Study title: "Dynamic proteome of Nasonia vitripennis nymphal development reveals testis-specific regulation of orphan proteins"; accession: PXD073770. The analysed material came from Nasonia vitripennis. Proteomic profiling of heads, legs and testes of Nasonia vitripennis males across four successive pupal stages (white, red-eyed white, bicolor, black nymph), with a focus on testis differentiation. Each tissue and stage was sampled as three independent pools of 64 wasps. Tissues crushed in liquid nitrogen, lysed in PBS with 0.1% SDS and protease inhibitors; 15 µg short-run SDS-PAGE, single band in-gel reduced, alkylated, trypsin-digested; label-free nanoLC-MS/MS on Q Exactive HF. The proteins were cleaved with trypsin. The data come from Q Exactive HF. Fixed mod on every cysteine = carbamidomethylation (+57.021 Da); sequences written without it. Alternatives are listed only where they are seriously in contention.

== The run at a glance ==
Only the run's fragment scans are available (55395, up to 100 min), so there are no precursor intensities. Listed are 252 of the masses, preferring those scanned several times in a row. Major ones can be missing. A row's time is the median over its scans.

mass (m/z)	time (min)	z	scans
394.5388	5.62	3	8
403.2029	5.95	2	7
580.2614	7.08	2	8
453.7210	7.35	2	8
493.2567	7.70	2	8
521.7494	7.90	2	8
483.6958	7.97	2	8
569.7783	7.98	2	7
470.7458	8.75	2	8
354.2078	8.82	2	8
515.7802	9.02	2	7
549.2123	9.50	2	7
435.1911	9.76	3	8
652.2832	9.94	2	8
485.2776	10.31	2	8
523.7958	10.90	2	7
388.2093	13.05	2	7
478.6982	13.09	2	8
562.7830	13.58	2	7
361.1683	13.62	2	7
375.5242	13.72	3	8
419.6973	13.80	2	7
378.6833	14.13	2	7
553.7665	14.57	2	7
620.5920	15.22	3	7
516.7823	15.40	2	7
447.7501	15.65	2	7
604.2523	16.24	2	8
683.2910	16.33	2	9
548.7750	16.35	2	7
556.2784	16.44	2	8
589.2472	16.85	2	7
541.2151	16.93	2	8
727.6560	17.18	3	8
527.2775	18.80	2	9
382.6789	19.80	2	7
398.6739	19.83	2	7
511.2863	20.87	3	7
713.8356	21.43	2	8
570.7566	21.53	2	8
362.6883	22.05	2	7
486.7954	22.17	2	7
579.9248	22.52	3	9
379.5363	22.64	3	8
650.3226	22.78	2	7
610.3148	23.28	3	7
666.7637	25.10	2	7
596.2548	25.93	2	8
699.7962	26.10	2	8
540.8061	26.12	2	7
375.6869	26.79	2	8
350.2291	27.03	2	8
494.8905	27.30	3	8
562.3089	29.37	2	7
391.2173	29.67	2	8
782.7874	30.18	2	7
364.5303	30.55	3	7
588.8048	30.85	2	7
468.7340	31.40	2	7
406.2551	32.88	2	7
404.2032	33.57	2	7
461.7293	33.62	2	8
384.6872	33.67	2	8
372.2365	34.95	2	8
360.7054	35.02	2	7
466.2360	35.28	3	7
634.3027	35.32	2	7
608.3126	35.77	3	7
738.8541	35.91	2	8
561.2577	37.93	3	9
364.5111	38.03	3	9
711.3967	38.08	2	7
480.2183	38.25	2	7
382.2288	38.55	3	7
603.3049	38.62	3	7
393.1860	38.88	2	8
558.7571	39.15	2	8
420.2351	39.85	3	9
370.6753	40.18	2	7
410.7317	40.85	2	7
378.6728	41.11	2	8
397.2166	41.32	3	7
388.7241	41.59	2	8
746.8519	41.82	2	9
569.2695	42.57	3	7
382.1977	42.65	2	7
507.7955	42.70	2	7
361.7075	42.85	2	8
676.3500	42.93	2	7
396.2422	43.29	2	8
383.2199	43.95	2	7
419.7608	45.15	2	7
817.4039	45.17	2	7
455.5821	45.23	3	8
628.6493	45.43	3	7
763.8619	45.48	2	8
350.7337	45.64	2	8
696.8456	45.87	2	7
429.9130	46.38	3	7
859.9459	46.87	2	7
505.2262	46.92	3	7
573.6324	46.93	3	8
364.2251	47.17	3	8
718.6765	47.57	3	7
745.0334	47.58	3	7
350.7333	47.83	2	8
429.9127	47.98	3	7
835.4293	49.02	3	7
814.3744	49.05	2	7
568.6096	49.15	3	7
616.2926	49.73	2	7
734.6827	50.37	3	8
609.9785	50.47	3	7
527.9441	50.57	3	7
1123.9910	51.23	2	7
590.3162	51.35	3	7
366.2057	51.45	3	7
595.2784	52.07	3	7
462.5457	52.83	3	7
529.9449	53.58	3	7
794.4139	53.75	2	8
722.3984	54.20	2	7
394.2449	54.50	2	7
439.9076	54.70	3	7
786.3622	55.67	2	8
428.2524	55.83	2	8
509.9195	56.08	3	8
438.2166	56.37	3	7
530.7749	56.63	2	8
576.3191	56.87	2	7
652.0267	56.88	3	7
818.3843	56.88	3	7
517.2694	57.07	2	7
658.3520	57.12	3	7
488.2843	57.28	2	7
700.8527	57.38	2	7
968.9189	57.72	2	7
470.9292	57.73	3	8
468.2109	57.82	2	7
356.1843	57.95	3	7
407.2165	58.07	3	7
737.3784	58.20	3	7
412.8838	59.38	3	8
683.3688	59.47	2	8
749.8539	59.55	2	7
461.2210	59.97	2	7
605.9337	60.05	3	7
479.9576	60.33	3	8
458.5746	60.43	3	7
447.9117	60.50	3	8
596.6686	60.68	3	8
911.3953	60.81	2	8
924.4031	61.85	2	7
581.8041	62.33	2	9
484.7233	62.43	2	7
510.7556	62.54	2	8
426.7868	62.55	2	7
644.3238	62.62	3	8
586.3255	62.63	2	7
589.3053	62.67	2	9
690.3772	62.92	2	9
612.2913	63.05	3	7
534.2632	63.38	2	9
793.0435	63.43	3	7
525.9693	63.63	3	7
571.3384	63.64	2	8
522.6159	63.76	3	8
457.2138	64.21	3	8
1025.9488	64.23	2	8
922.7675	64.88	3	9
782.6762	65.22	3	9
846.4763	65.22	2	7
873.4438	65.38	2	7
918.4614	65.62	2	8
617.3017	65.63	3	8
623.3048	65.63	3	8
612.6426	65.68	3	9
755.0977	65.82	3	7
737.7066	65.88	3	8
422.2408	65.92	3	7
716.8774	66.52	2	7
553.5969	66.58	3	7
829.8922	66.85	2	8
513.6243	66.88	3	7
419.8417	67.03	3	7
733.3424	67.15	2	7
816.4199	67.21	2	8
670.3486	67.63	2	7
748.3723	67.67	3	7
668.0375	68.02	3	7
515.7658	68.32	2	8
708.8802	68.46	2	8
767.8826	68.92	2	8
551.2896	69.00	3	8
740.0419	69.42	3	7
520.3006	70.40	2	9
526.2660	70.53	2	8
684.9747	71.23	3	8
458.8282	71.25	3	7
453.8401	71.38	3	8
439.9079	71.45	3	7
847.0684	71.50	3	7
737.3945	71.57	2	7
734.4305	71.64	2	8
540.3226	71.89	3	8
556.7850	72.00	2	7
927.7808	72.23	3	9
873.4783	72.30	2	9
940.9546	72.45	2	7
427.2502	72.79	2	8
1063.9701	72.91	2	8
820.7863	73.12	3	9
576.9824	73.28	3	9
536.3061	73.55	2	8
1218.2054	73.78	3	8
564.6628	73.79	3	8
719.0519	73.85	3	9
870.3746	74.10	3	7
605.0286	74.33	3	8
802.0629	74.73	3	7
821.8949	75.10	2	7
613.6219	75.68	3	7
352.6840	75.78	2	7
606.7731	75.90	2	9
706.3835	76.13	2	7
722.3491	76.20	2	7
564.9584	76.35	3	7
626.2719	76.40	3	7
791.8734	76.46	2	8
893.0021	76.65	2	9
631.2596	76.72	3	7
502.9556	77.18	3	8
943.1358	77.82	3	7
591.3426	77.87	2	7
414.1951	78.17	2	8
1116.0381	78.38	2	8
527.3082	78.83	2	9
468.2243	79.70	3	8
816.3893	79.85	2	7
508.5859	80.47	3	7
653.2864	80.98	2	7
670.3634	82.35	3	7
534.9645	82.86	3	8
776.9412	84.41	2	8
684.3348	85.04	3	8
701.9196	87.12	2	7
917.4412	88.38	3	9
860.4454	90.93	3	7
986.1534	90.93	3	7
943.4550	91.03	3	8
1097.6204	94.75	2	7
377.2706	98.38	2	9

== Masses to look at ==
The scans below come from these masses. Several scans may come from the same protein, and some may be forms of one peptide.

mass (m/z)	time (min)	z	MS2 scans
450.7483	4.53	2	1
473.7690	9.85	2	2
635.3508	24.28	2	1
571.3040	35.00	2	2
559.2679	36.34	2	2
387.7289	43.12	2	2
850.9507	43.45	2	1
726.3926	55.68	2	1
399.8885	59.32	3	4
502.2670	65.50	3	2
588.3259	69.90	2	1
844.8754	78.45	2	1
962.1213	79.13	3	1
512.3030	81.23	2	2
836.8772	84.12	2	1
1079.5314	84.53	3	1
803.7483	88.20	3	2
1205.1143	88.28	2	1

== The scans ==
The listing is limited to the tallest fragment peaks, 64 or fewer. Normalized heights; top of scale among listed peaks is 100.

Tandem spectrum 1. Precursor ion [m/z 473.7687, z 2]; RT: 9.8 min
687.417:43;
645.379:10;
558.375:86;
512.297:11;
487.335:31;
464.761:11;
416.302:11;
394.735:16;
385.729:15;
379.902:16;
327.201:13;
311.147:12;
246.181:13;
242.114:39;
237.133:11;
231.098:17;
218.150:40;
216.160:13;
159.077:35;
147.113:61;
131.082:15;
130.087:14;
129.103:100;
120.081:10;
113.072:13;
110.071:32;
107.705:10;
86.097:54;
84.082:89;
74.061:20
Assigned peaks:
| m/z | ion |
|---|---|
| 74.06 | imm(T) |
| 84.08 | imm(K-NH3) |
| 86.10 | imm(L/I) |
| 129.10 | y1-H2O |
| 130.09 | y1-NH3 |
| 131.08 | a2 |
| 147.11 | y1 |
| 159.08 | b2 |
| 231.10 | int TE |
| 242.11 | b3-H2O |
| 385.73 | y7-H2O^2 |
| 394.74 | y7^2 |
| 416.30 | y3 |
| 464.76 | parent-H2O^2 |
| 487.34 | y4 |
| 558.38 | y5 |
| 687.42 | y6 |
Candidate: GTTEAALRK
Match confidence: 0.99

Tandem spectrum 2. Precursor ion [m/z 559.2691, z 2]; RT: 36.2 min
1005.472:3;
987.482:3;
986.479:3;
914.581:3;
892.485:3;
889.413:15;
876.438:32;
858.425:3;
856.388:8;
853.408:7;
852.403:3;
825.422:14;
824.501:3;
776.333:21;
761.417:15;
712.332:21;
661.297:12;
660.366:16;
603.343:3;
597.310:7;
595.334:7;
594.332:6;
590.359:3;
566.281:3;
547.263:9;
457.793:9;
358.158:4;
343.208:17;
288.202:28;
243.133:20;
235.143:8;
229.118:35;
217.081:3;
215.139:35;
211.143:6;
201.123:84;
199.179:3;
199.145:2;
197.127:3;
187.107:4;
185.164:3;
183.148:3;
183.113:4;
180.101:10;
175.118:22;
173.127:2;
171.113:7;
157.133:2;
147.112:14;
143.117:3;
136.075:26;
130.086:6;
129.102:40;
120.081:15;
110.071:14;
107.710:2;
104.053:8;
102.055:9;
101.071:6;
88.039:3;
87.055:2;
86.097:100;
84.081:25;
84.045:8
Assigned peaks:
| m/z | ion |
|---|---|
| 86.10 | imm(L/I) |
| 87.06 | imm(N) |
| 88.04 | a1 |
| 104.05 | imm(M) |
| 175.12 | y1 |
| 201.12 | a2 |
| 229.12 | b2 |
| 343.21 | y3 |
| 547.26 | y5 |
| 597.31 | y6-CH4SO |
| 712.33 | y7-CH4SO |
| 776.33 | y7 |
| 825.42 | y8-CH4SO |
| 889.41 | y8 |
Candidate: DILDNGM[Oxidation]PAR
Match confidence: 0.99

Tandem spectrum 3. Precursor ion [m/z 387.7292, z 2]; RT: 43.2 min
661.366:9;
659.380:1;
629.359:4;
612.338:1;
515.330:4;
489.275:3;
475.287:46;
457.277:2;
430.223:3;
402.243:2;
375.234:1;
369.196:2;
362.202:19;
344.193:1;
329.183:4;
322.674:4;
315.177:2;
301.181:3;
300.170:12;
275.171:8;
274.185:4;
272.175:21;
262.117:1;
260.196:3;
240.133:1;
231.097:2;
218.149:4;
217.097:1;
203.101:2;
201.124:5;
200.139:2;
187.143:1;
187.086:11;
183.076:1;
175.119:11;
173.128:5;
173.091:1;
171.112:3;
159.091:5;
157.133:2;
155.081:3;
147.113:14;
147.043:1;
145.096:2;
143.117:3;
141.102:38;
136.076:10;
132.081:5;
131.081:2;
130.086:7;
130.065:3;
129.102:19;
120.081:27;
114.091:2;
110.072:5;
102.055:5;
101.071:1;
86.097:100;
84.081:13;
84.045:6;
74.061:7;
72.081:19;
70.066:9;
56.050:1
Assigned peaks:
| m/z | ion |
|---|---|
| 84.08 | imm(K-NH3) |
| 86.10 | imm(L/I) |
| 129.10 | y1-H2O |
| 130.09 | y1-NH3 |
| 147.11 | y1 |
| 159.09 | imm(W) |
| 173.09 | y4-NH3^2 |
| 200.14 | y2-H2O |
| 201.12 | y2-NH3 |
| 218.15 | y2 |
| 272.18 | a2 |
| 275.17 | y3 |
| 300.17 | b2 |
| 322.67 | y6-NH3^2 |
| 329.18 | int LSGA |
| 344.19 | y4-H2O |
| 362.20 | y4 |
| 457.28 | y5-H2O |
| 475.29 | y5 |
| 661.37 | y6 |
Candidate: LWLSGAK
Match confidence: 0.99

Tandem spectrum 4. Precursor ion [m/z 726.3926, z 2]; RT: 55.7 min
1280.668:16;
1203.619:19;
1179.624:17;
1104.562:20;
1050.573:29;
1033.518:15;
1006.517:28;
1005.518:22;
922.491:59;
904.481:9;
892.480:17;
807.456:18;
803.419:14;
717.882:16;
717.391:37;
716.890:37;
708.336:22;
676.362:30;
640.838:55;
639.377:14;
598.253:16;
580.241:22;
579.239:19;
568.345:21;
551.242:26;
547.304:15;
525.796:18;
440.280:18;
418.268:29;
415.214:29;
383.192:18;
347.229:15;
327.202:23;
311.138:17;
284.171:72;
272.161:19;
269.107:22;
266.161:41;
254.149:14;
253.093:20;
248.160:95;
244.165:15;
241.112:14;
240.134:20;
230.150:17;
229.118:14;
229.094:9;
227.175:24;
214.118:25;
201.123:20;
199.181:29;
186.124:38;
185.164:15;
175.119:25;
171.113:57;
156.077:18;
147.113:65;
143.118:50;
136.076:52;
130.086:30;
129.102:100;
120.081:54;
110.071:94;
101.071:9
Assigned peaks: nothing assigned
Candidate: unknown

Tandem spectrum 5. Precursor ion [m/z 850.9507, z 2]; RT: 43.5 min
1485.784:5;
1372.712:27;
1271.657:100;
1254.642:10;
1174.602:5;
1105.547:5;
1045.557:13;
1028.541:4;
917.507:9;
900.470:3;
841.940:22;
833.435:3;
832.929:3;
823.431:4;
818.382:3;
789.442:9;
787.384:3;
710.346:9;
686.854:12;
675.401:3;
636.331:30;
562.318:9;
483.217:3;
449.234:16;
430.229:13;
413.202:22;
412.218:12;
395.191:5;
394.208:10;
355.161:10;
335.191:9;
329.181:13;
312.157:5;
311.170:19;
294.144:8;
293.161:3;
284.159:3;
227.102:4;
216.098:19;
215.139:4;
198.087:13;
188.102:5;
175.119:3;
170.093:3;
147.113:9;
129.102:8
Assigned peaks:
| m/z | ion |
|---|---|
| 129.10 | y1-H2O |
| 147.11 | y1 |
| 188.10 | a2 |
| 198.09 | b2-H2O |
| 215.14 | int IT |
| 216.10 | b2 |
| 227.10 | int PE |
| 311.17 | b3-H2O |
| 312.16 | b3-NH3 |
| 329.18 | b3 |
| 335.19 | y3 |
| 355.16 | int PEQ |
| 412.22 | b4-H2O |
| 413.20 | b4-NH3 |
| 430.23 | b4 |
| 449.23 | y4 |
| 483.22 | int PEQQ |
| 562.32 | y5 |
| 636.33 | y11^2 |
| 675.40 | y6 |
| 686.85 | y12^2 |
| 710.35 | int PEQQNL |
| 789.44 | y7 |
| 841.94 | parent-H2O^2 |
| 900.47 | y8-NH3 |
| 917.51 | y8 |
| 1028.54 | y9-NH3 |
| 1045.56 | y9 |
| 1174.60 | y10 |
| 1271.66 | y11 |
| 1372.71 | y12 |
| 1485.78 | y13 |
Candidate: QSITPEQQNLINSTK
Match confidence: 0.90

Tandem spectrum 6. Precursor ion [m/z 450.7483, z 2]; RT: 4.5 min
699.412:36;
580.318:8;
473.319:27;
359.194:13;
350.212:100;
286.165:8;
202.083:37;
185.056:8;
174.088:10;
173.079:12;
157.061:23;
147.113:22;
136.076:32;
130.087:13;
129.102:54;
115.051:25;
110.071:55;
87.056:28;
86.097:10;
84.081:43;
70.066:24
Assigned peaks:
| m/z | ion |
|---|---|
| 70.07 | imm(P) |
| 84.08 | imm(K-NH3) |
| 87.06 | imm(N) |
| 129.10 | y1-H2O |
| 130.09 | y1-NH3 |
| 147.11 | y1 |
| 174.09 | a2 |
| 185.06 | b2-NH3 |
| 202.08 | b2 |
| 350.21 | y6^2 |
| 473.32 | y4 |
| 699.41 | y6 |
Candidate: SNPEAVRK
Match confidence: 0.70

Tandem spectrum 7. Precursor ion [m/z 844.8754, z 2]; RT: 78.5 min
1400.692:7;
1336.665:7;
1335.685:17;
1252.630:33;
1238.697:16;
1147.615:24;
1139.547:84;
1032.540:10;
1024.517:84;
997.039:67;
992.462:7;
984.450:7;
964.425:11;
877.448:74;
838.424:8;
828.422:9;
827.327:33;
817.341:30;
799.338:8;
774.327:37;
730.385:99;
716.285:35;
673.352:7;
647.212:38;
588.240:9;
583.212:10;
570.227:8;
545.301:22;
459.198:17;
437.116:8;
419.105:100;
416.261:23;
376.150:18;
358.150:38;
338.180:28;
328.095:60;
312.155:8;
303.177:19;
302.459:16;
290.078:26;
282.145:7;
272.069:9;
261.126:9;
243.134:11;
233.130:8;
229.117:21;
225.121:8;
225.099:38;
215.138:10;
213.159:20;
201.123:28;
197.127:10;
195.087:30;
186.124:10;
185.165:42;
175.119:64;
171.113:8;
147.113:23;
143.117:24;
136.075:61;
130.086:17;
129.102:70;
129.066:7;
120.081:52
Assigned peaks:
| m/z | ion |
|---|---|
| 120.08 | imm(F) |
| 175.12 | y1 |
| 201.12 | int LD-CO |
| 215.14 | int EL-CO |
| 225.12 | int EL-H2O |
| 229.12 | int LD |
| 233.13 | int M[Oxidation]L-CO |
| 243.13 | int EL |
| 261.13 | int M[Oxidation]L |
| 272.07 | b2-H2O |
| 290.08 | b2 |
| 303.18 | y2 |
| 376.15 | int M[Oxidation]LD |
| 416.26 | y3 |
| 419.11 | b3-H2O |
| 437.12 | b3 |
| 545.30 | y4 |
| 647.21 | b5-H2O |
| 730.39 | y6 |
| 877.45 | y7 |
| 1024.52 | y8 |
| 1139.55 | y9 |
| 1252.63 | y10 |
Candidate: ECM[Oxidation]LDFFGQELQR
Match confidence: 0.99

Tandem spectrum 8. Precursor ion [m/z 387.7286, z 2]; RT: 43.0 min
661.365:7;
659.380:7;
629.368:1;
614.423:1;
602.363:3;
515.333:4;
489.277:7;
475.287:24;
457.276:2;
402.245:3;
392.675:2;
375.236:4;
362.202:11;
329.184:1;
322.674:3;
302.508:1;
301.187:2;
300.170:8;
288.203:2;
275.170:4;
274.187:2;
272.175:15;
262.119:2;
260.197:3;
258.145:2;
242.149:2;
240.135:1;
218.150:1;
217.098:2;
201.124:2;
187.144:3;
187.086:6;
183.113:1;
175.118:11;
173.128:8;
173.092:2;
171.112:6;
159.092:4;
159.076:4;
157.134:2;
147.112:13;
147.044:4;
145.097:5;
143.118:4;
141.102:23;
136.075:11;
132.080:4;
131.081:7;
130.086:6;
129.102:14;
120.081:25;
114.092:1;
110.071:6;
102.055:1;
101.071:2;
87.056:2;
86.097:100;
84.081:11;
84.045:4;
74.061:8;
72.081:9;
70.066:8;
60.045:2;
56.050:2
The same precursor as scan 3 and at about the same time. The peaks in common include scan 3's b2, y1, y2, y3, y4, y5 and y6.
Assigned peaks:
| m/z | ion |
|---|---|
| 60.05 | imm(S) |
| 84.08 | imm(K-NH3) |
| 86.10 | imm(L/I) |
| 129.10 | y1-H2O |
| 130.09 | y1-NH3 |
| 147.11 | y1 |
| 159.09 | imm(W) |
| 173.09 | y4-NH3^2 |
| 201.12 | y2-NH3 |
| 218.15 | y2 |
| 258.15 | y3-NH3 |
| 272.18 | a2 |
| 275.17 | y3 |
| 300.17 | b2 |
| 322.67 | y6-NH3^2 |
| 329.18 | int LSGA |
| 362.20 | y4 |
| 457.28 | y5-H2O |
| 475.29 | y5 |
| 661.37 | y6 |
Candidate: LWLSGAK
Match confidence: 0.99
Probable co-eluting peptide: LGLNSLR (2+), giving b2 171.11, y1 175.12, y2 288.20, y3 375.24, y4 489.28, y5 602.36, y6 659.38

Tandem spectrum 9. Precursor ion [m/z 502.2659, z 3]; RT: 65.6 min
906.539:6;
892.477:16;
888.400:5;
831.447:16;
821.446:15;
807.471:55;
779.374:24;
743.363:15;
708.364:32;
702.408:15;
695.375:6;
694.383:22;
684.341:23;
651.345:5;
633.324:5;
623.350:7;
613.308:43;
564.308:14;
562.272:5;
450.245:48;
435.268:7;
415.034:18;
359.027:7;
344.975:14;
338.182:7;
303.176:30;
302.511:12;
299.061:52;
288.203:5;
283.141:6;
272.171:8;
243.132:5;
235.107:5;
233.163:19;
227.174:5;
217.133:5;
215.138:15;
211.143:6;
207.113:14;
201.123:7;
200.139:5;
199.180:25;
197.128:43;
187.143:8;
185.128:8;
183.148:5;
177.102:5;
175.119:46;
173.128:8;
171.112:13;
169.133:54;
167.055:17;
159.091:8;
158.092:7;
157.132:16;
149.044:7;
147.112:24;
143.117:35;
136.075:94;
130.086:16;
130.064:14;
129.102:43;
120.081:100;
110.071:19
Assigned peaks:
| m/z | ion |
|---|---|
| 110.07 | imm(H) |
| 120.08 | imm(F) |
| 136.08 | imm(Y) |
| 143.12 | int LG-CO |
| 157.13 | int AL-CO |
| 158.09 | y1-NH3 |
| 171.11 | int LG |
| 173.13 | a2 |
| 175.12 | y1 |
| 185.13 | int AL |
| 201.12 | b2 |
| 207.11 | int AY-CO |
| 235.11 | int AY |
| 303.18 | y3 |
| 338.18 | b3 |
| 450.25 | y4 |
| 613.31 | y5 |
| 623.35 | a6 |
| 633.32 | b6-H2O |
| 651.35 | b6 |
| 684.34 | y6 |
| 708.36 | b7 |
| 821.45 | b8 |
| 892.48 | b9 |
Candidate: SLHEALGLAYFGAR
Match confidence: 0.99

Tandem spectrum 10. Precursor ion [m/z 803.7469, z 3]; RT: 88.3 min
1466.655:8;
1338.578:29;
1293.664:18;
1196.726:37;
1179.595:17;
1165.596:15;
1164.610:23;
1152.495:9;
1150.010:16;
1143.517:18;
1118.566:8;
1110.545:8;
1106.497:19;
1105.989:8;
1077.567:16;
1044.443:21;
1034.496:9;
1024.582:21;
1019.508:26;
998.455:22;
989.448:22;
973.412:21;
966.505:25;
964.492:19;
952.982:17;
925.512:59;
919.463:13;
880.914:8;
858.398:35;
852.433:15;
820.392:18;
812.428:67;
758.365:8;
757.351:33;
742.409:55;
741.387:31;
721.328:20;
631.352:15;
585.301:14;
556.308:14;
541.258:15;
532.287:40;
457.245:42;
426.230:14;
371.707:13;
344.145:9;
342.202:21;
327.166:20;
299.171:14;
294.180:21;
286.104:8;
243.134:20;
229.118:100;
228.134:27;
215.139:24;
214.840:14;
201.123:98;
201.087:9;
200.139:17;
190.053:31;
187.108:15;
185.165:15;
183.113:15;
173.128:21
Assigned peaks:
| m/z | ion |
|---|---|
| 201.12 | a2 |
| 229.12 | b2 |
| 294.18 | y2 |
| 299.17 | int LAN |
| 327.17 | int PASA |
| 342.20 | b3 |
| 344.15 | int VDE |
| 426.23 | int PASAV |
| 457.25 | y3 |
| 541.26 | int PASAVD |
| 556.31 | y4 |
| 741.39 | y6 |
| 812.43 | y7 |
| 925.51 | y8 |
| 1024.58 | y9 |
| 1293.66 | y12-H2O |
Candidate: DLLPASAVDESTDAVLANAVYFK
Match confidence: 0.90
Probable co-eluting peptide: LSTDSFFFKGEYMTGDQFYK (3+), giving y4 585.30, y6 757.35, y7 858.40, y9 1152.50, y12 1466.66

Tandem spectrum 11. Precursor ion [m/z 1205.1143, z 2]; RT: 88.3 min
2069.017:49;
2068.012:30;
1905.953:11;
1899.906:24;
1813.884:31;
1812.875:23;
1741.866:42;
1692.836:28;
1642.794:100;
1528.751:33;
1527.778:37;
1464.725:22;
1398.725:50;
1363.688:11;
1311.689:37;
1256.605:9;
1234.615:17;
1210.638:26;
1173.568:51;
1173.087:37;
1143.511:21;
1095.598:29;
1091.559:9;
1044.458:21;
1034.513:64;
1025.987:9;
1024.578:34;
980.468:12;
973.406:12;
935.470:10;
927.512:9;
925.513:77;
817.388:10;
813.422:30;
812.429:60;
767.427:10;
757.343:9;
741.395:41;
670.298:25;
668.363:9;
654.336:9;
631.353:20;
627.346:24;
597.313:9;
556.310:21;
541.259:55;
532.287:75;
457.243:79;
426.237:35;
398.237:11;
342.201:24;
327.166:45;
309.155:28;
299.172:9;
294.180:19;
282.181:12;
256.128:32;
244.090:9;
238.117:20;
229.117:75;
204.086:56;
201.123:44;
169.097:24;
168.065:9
The same neutral mass as scan 10, at another charge and at about the same time. Shared peaks include scan 10's b3, y2, y3, y4, y6, y7, y8 and y9.
Assigned peaks:
| m/z | ion |
|---|---|
| 169.10 | int PA |
| 201.12 | a2 |
| 229.12 | b2 |
| 238.12 | int PAS-H2O |
| 256.13 | int PAS |
| 282.18 | int LPA |
| 294.18 | y2 |
| 299.17 | int LAN |
| 327.17 | int PASA |
| 342.20 | b3 |
| 398.24 | int VLAN |
| 457.24 | y3 |
| 541.26 | int PASAVD |
| 556.31 | y4 |
| 597.31 | b6 |
| 627.35 | y5 |
| 668.36 | b7 |
| 741.40 | y6 |
| 767.43 | b8 |
| 812.43 | y7 |
| 925.51 | y8 |
| 1024.58 | y9 |
| 1025.99 | y20-NH3^2 |
| 1034.51 | y20^2 |
| 1095.60 | y10 |
| 1210.64 | y11 |
| 1311.69 | y12 |
| 1398.73 | y13 |
| 1527.78 | y14 |
| 1642.79 | y15 |
| 1741.87 | y16 |
| 1812.88 | y17 |
| 1813.88 | y17+i |
| 1899.91 | y18 |
| 2068.01 | y20 |
| 2069.02 | y20+i |
Candidate: DLLPASAVDESTDAVLANAVYFK
Match confidence: 0.99

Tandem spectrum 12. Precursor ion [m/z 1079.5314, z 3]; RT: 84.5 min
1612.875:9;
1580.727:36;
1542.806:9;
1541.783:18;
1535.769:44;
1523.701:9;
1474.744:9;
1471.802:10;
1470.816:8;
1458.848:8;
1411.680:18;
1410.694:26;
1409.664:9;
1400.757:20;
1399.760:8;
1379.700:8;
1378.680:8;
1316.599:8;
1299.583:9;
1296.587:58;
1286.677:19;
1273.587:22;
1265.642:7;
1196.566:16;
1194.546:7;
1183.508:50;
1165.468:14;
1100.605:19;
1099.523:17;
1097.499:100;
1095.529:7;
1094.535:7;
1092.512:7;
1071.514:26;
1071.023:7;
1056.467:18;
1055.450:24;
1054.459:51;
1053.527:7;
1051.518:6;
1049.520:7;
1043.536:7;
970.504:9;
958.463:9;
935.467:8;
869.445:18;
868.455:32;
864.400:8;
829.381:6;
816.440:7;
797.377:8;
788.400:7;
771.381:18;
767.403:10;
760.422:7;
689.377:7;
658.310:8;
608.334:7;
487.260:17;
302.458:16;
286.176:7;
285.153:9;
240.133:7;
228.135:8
Assigned peaks: nothing assigned
Candidate: unassigned

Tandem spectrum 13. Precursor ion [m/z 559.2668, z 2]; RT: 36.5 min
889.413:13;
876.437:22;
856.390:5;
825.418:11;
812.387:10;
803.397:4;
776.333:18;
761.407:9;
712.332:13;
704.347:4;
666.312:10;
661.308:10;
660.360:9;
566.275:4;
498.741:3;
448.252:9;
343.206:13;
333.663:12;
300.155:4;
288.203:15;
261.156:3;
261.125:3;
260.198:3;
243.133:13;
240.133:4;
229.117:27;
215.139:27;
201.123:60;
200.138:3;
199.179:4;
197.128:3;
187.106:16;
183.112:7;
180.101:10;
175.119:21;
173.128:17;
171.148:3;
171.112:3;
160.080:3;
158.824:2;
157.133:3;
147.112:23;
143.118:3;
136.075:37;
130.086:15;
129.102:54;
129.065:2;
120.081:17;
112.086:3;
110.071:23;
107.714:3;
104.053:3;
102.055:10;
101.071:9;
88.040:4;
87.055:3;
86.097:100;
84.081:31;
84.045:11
Same precursor as scan 2 and at about the same time. The peaks in common include scan 2's b2, y1, y3, y7 and y8.
Assigned peaks:
| m/z | ion |
|---|---|
| 86.10 | imm(L/I) |
| 87.06 | imm(N) |
| 88.04 | a1 |
| 104.05 | imm(M) |
| 112.09 | imm(R-NH3) |
| 175.12 | y1 |
| 201.12 | a2 |
| 229.12 | b2 |
| 343.21 | y3 |
| 661.31 | y6 |
| 712.33 | y7-CH4SO |
| 776.33 | y7 |
| 825.42 | y8-CH4SO |
| 889.41 | y8 |
Candidate: DILDNGM[Oxidation]PAR
Match confidence: 0.95

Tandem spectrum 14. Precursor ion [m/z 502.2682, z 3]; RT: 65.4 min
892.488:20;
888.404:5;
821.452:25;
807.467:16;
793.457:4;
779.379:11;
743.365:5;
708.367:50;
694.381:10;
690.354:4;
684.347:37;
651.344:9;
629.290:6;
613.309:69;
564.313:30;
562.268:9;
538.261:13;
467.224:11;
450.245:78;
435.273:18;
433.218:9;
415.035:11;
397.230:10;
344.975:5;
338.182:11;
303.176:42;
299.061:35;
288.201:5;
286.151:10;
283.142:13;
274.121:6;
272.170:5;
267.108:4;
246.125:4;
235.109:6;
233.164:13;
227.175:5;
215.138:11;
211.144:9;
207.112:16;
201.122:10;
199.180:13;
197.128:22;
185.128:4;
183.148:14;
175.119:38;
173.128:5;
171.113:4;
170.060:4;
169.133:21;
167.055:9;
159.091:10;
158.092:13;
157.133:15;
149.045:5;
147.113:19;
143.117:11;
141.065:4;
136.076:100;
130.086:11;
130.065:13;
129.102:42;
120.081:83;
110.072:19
Same precursor as scan 9 and at about the same time. Recurring here: that scan's b7, b8, b9, y1, y3, y4, y5 and y6.
Assigned peaks:
| m/z | ion |
|---|---|
| 110.07 | imm(H) |
| 120.08 | imm(F) |
| 136.08 | imm(Y) |
| 143.12 | int LG-CO |
| 157.13 | int AL-CO |
| 158.09 | y1-NH3 |
| 171.11 | int LG |
| 173.13 | a2 |
| 175.12 | y1 |
| 185.13 | int AL |
| 201.12 | b2 |
| 207.11 | int AY-CO |
| 235.11 | int AY |
| 267.11 | int HE |
| 286.15 | y3-NH3 |
| 303.18 | y3 |
| 338.18 | b3 |
| 433.22 | y4-NH3 |
| 450.25 | y4 |
| 467.22 | b4 |
| 538.26 | b5 |
| 613.31 | y5 |
| 651.34 | b6 |
| 684.35 | y6 |
| 690.35 | b7-H2O |
| 708.37 | b7 |
| 793.46 | a8 |
| 821.45 | b8 |
| 892.49 | b9 |
Candidate: SLHEALGLAYFGAR
Match confidence: 0.99

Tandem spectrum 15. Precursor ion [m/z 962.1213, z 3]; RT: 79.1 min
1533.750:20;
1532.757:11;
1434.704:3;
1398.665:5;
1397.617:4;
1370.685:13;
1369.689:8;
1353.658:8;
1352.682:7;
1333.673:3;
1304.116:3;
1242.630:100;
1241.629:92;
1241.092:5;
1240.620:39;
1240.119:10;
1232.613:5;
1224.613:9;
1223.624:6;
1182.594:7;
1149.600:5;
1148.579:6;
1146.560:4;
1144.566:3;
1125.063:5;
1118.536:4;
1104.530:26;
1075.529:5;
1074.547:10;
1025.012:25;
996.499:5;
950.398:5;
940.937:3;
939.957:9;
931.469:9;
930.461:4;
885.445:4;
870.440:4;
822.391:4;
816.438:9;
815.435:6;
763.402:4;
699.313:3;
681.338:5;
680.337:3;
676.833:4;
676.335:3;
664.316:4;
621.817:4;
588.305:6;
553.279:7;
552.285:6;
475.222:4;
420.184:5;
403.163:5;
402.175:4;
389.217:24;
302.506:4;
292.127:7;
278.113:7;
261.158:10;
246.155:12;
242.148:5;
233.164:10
Assigned peaks:
| m/z | ion |
|---|---|
| 278.11 | b2 |
| 763.40 | y6 |
| 939.96 | y16^2 |
| 996.50 | y17^2 |
| 1025.01 | y18^2 |
| 1074.55 | y19^2 |
| 1104.53 | y9 |
| 1125.06 | y20^2 |
| 1182.59 | y21^2 |
| 1232.61 | y10 |
| 1240.12 | y22^2 |
| 1304.12 | y23^2 |
| 1333.67 | y11 |
| 1434.70 | y12 |
Candidate: YNQDDTVGLSLDETTKPEDVNDLFR
Match confidence: 0.99

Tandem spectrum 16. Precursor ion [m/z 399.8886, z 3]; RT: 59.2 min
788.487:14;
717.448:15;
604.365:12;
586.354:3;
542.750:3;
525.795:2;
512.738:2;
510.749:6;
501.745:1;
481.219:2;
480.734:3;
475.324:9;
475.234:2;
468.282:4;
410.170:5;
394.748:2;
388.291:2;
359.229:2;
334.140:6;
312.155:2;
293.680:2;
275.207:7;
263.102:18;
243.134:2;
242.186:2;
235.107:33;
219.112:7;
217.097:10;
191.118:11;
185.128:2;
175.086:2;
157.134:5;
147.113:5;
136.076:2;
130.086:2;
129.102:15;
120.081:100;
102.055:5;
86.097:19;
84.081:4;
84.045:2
Assigned peaks:
| m/z | ion |
|---|---|
| 84.05 | imm(E-H2O) |
| 84.08 | imm(K-NH3) |
| 86.10 | imm(L/I) |
| 102.06 | imm(E) |
| 120.08 | imm(F) |
| 129.10 | y1-H2O |
| 130.09 | y1-NH3 |
| 147.11 | y1 |
| 157.13 | int AL-CO |
| 185.13 | int AL |
| 191.12 | int FA-CO |
| 219.11 | int FA |
| 235.11 | a2 |
| 242.19 | int LK |
| 243.13 | int LE |
| 263.10 | b2 |
| 275.21 | y2 |
| 293.68 | y5-H2O^2 |
| 334.14 | int DFA |
| 359.23 | y6^2 |
| 388.29 | y3 |
| 394.75 | y7^2 |
| 410.17 | b3 |
| 468.28 | y8^2 |
| 475.32 | y4 |
| 525.80 | y9^2 |
| 586.35 | y5-H2O |
| 604.37 | y5 |
| 717.45 | y6 |
| 788.49 | y7 |
Candidate: FDFALESLKK
Match confidence: 0.99

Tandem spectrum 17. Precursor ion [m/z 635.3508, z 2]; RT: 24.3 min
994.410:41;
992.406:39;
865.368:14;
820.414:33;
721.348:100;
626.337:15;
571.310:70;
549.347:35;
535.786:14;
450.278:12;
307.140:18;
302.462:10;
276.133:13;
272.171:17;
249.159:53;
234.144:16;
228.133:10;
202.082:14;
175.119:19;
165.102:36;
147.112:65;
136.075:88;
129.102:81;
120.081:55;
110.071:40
Assigned peaks:
| m/z | ion |
|---|---|
| 110.07 | imm(H) |
| 120.08 | imm(F) |
| 129.10 | y1-H2O |
| 147.11 | y1 |
| 234.14 | y2 |
| 450.28 | b4 |
| 535.79 | y9^2 |
| 549.35 | b5 |
| 571.31 | y10^2 |
| 626.34 | parent-H2O^2 |
| 721.35 | y6 |
| 820.41 | y7 |
Candidate: KALHVPQDFSK
Match confidence: 0.99

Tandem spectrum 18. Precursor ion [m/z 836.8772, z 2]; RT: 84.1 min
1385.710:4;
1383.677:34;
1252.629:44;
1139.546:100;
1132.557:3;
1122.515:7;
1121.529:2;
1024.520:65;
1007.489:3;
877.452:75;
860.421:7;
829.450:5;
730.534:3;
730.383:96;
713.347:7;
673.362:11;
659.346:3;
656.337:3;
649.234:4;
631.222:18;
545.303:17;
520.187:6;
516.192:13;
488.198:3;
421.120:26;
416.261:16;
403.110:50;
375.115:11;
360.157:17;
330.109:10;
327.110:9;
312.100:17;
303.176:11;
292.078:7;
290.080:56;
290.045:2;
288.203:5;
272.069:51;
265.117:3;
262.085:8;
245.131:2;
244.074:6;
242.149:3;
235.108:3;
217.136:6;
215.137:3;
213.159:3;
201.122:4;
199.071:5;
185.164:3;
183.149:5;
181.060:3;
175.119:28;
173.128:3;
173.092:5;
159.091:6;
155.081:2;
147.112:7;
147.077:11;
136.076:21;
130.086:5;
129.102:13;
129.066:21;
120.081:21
Compared with scan 7, this peptide measures about 16.00 Da lighter. Recurring here: scan 7's y2, y3, y4, y6, y7, y8, y9 and y10. Shifted by that mass: scan 7's b3 to 421.12.
Assigned peaks:
| m/z | ion |
|---|---|
| 120.08 | imm(F) |
| 175.12 | y1 |
| 217.14 | int ML-CO |
| 242.15 | int LQ |
| 245.13 | int ML |
| 262.09 | a2 |
| 272.07 | b2-H2O |
| 290.08 | b2 |
| 292.08 | int CM |
| 303.18 | y2 |
| 360.16 | int MLD |
| 403.11 | b3-H2O |
| 416.26 | y3 |
| 421.12 | b3 |
| 516.19 | b4-H2O |
| 520.19 | int CMLD |
| 545.30 | y4 |
| 631.22 | b5-H2O |
| 649.23 | b5 |
| 656.34 | y5-NH3 |
| 673.36 | y5 |
| 730.38 | y6 |
| 860.42 | y7-NH3 |
| 877.45 | y7 |
| 1007.49 | y8-NH3 |
| 1024.52 | y8 |
| 1121.53 | y9-H2O |
| 1122.52 | y9-NH3 |
| 1139.55 | y9 |
| 1252.63 | y10 |
| 1383.68 | y11 |
Candidate: ECMLDFFGQELQR
Match confidence: 0.99

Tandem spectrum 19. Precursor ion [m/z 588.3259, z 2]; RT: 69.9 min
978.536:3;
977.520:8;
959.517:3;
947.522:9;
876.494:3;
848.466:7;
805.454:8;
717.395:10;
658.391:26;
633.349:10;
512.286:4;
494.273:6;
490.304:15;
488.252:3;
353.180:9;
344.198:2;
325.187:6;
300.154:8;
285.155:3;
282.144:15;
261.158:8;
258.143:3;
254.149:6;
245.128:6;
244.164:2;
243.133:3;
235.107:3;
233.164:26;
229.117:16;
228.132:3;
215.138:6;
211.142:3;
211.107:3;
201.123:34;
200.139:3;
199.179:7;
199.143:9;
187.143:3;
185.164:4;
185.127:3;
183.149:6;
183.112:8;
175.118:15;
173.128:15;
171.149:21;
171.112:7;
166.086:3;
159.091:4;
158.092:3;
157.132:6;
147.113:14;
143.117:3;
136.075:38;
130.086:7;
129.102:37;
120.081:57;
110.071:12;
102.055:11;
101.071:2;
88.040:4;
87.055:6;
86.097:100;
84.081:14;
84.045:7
Assigned peaks:
| m/z | ion |
|---|---|
| 84.05 | imm(E-H2O) |
| 84.08 | imm(K-NH3) |
| 102.06 | a1 |
| 120.08 | imm(F) |
| 129.10 | y1-H2O |
| 130.09 | y1-NH3 |
| 147.11 | y1 |
| 201.12 | a2 |
| 211.11 | b2-H2O |
| 229.12 | b2 |
| 282.14 | b3-H2O |
| 300.15 | b3 |
| 344.20 | int PFV |
| 353.18 | b4-H2O |
| 490.30 | y4 |
| 512.29 | int PAPFV |
| 658.39 | y6 |
| 805.45 | y7 |
| 876.49 | y8 |
| 947.52 | y9 |
Candidate: EVAAFPAPFVK
Match confidence: 0.99

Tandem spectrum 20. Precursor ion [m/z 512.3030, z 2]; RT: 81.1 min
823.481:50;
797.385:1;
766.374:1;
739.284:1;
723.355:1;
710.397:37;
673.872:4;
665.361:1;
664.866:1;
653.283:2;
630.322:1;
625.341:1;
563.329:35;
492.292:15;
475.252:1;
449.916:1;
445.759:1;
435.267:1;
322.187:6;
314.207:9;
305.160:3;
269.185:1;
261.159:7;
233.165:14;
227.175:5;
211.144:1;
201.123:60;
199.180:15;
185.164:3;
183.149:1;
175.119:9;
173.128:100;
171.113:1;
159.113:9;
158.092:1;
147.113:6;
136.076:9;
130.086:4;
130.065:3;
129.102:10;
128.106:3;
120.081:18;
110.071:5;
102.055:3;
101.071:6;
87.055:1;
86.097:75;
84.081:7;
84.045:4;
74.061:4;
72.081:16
Assigned peaks:
| m/z | ion |
|---|---|
| 72.08 | imm(V) |
| 74.06 | a1 |
| 86.10 | imm(L/I) |
| 120.08 | imm(F) |
| 158.09 | y1-NH3 |
| 171.11 | int GI |
| 173.13 | a2 |
| 175.12 | y1 |
| 201.12 | b2 |
| 233.17 | int LF-CO |
| 261.16 | int LF |
| 305.16 | y2-NH3 |
| 314.21 | b3 |
| 322.19 | y2 |
| 435.27 | y3 |
| 492.29 | y4 |
| 563.33 | y5 |
| 710.40 | y6 |
| 823.48 | y7 |
Candidate: TVLFAGIFR
Match confidence: 0.99

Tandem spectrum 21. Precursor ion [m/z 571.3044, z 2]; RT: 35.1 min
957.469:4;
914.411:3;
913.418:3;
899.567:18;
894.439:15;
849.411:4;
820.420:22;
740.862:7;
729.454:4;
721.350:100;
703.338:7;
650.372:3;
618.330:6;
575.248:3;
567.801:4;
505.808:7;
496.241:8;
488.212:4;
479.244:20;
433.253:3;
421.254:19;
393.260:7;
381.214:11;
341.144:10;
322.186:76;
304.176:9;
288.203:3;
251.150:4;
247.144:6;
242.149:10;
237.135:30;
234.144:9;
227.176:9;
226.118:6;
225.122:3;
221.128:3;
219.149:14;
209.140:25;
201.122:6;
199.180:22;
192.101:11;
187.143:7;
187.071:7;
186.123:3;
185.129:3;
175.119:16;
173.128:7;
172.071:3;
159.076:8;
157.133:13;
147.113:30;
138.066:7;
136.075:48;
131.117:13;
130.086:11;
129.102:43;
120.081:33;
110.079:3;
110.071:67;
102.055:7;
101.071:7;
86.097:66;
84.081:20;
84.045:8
Against scan 17, this peptide measures about 128.09 Da lighter. Recurring here: that scan's y1, y2, y6 and y7. Moved by the same mass: that scan's b4 to 322.19 (b3 here), b5 to 421.25 (b4 here).
Assigned peaks:
| m/z | ion |
|---|---|
| 84.05 | imm(Q-NH3) |
| 84.08 | imm(K-NH3) |
| 86.10 | imm(L/I) |
| 101.07 | imm(Q) |
| 110.07 | imm(H) |
| 120.08 | imm(F) |
| 129.10 | y1-H2O |
| 130.09 | y1-NH3 |
| 147.11 | y1 |
| 157.13 | a2 |
| 185.13 | b2 |
| 209.14 | int HV-CO |
| 226.12 | int PQ |
| 234.14 | y2 |
| 237.14 | int HV |
| 251.15 | int LH |
| 304.18 | b3-H2O |
| 322.19 | b3 |
| 341.14 | int PQD |
| 381.21 | y3 |
| 393.26 | a4 |
| 421.25 | b4 |
| 479.24 | y8^2 |
| 488.21 | int PQDF |
| 496.24 | y4 |
| 575.25 | int PQDFS |
| 703.34 | y6-H2O |
| 721.35 | y6 |
| 820.42 | y7 |
| 957.47 | y8 |
Candidate: ALHVPQDFSK
Match confidence: 0.99

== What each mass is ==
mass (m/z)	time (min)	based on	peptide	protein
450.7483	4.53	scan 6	SNPEAVRK (uncertain)	Serpin domain-containing protein (A0A7M6UNT5), if the peptide is right
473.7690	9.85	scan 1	GTTEAALRK	Serpin domain-containing protein (A0A7M6UNT5)
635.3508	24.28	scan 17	KALHVPQDFSK	Serpin domain-containing protein (A0A7M6UNT5)
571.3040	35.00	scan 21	ALHVPQDFSK	Serpin domain-containing protein (A0A7M6UNT5)
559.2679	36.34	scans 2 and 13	DILDNGM[Oxidation]PAR	Serpin domain-containing protein (A0A7M6UNT5)
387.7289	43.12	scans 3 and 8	LWLSGAK	Serpin domain-containing protein (A0A7M6UNT5)
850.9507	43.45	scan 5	QSITPEQQNLINSTK	HMG box domain-containing protein (A0A7M7G3S8)
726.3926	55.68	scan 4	unlabelled	-
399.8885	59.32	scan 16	FDFALESLKK	Serpin domain-containing protein (A0A7M6UNT5)
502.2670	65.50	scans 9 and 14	SLHEALGLAYFGAR	Serpin domain-containing protein (A0A7M6UNT5)
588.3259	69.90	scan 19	EVAAFPAPFVK	Glycine cleavage system P protein (A0A7M7QBA4)
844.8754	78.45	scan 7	ECM[Oxidation]LDFFGQELQR	Serpin domain-containing protein (A0A7M6UNT5)
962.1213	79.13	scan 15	YNQDDTVGLSLDETTKPEDVNDLFR	Glycine cleavage system P protein (A0A7M7QBA4)
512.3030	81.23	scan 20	TVLFAGIFR	Serpin domain-containing protein (A0A7M6UNT5)
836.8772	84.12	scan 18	ECMLDFFGQELQR	Serpin domain-containing protein (A0A7M6UNT5)
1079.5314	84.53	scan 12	unlabelled	-
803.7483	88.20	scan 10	DLLPASAVDESTDAVLANAVYFK	Serpin domain-containing protein (A0A7M6UNT5)
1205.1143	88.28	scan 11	DLLPASAVDESTDAVLANAVYFK	Serpin domain-containing protein (A0A7M6UNT5)

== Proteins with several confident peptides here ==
- Scans 1, 2, 3, 7, 8, 9, 10, 11, 13, 14, 16, 17, 18, 20 and 21: 10 peptides of Serpin domain-containing protein (A0A7M6UNT5). These scans cover residues 49-58, 74-106, 139-145, 149-161, 189-211, 316-325 and 429-437 of its 442 residues. Scan 6 may belong here too.
- Scans 15 and 19: 2 peptides of Glycine cleavage system P protein (A0A7M7QBA4). These scans cover residues 446-470 and 953-963 of its 996 residues.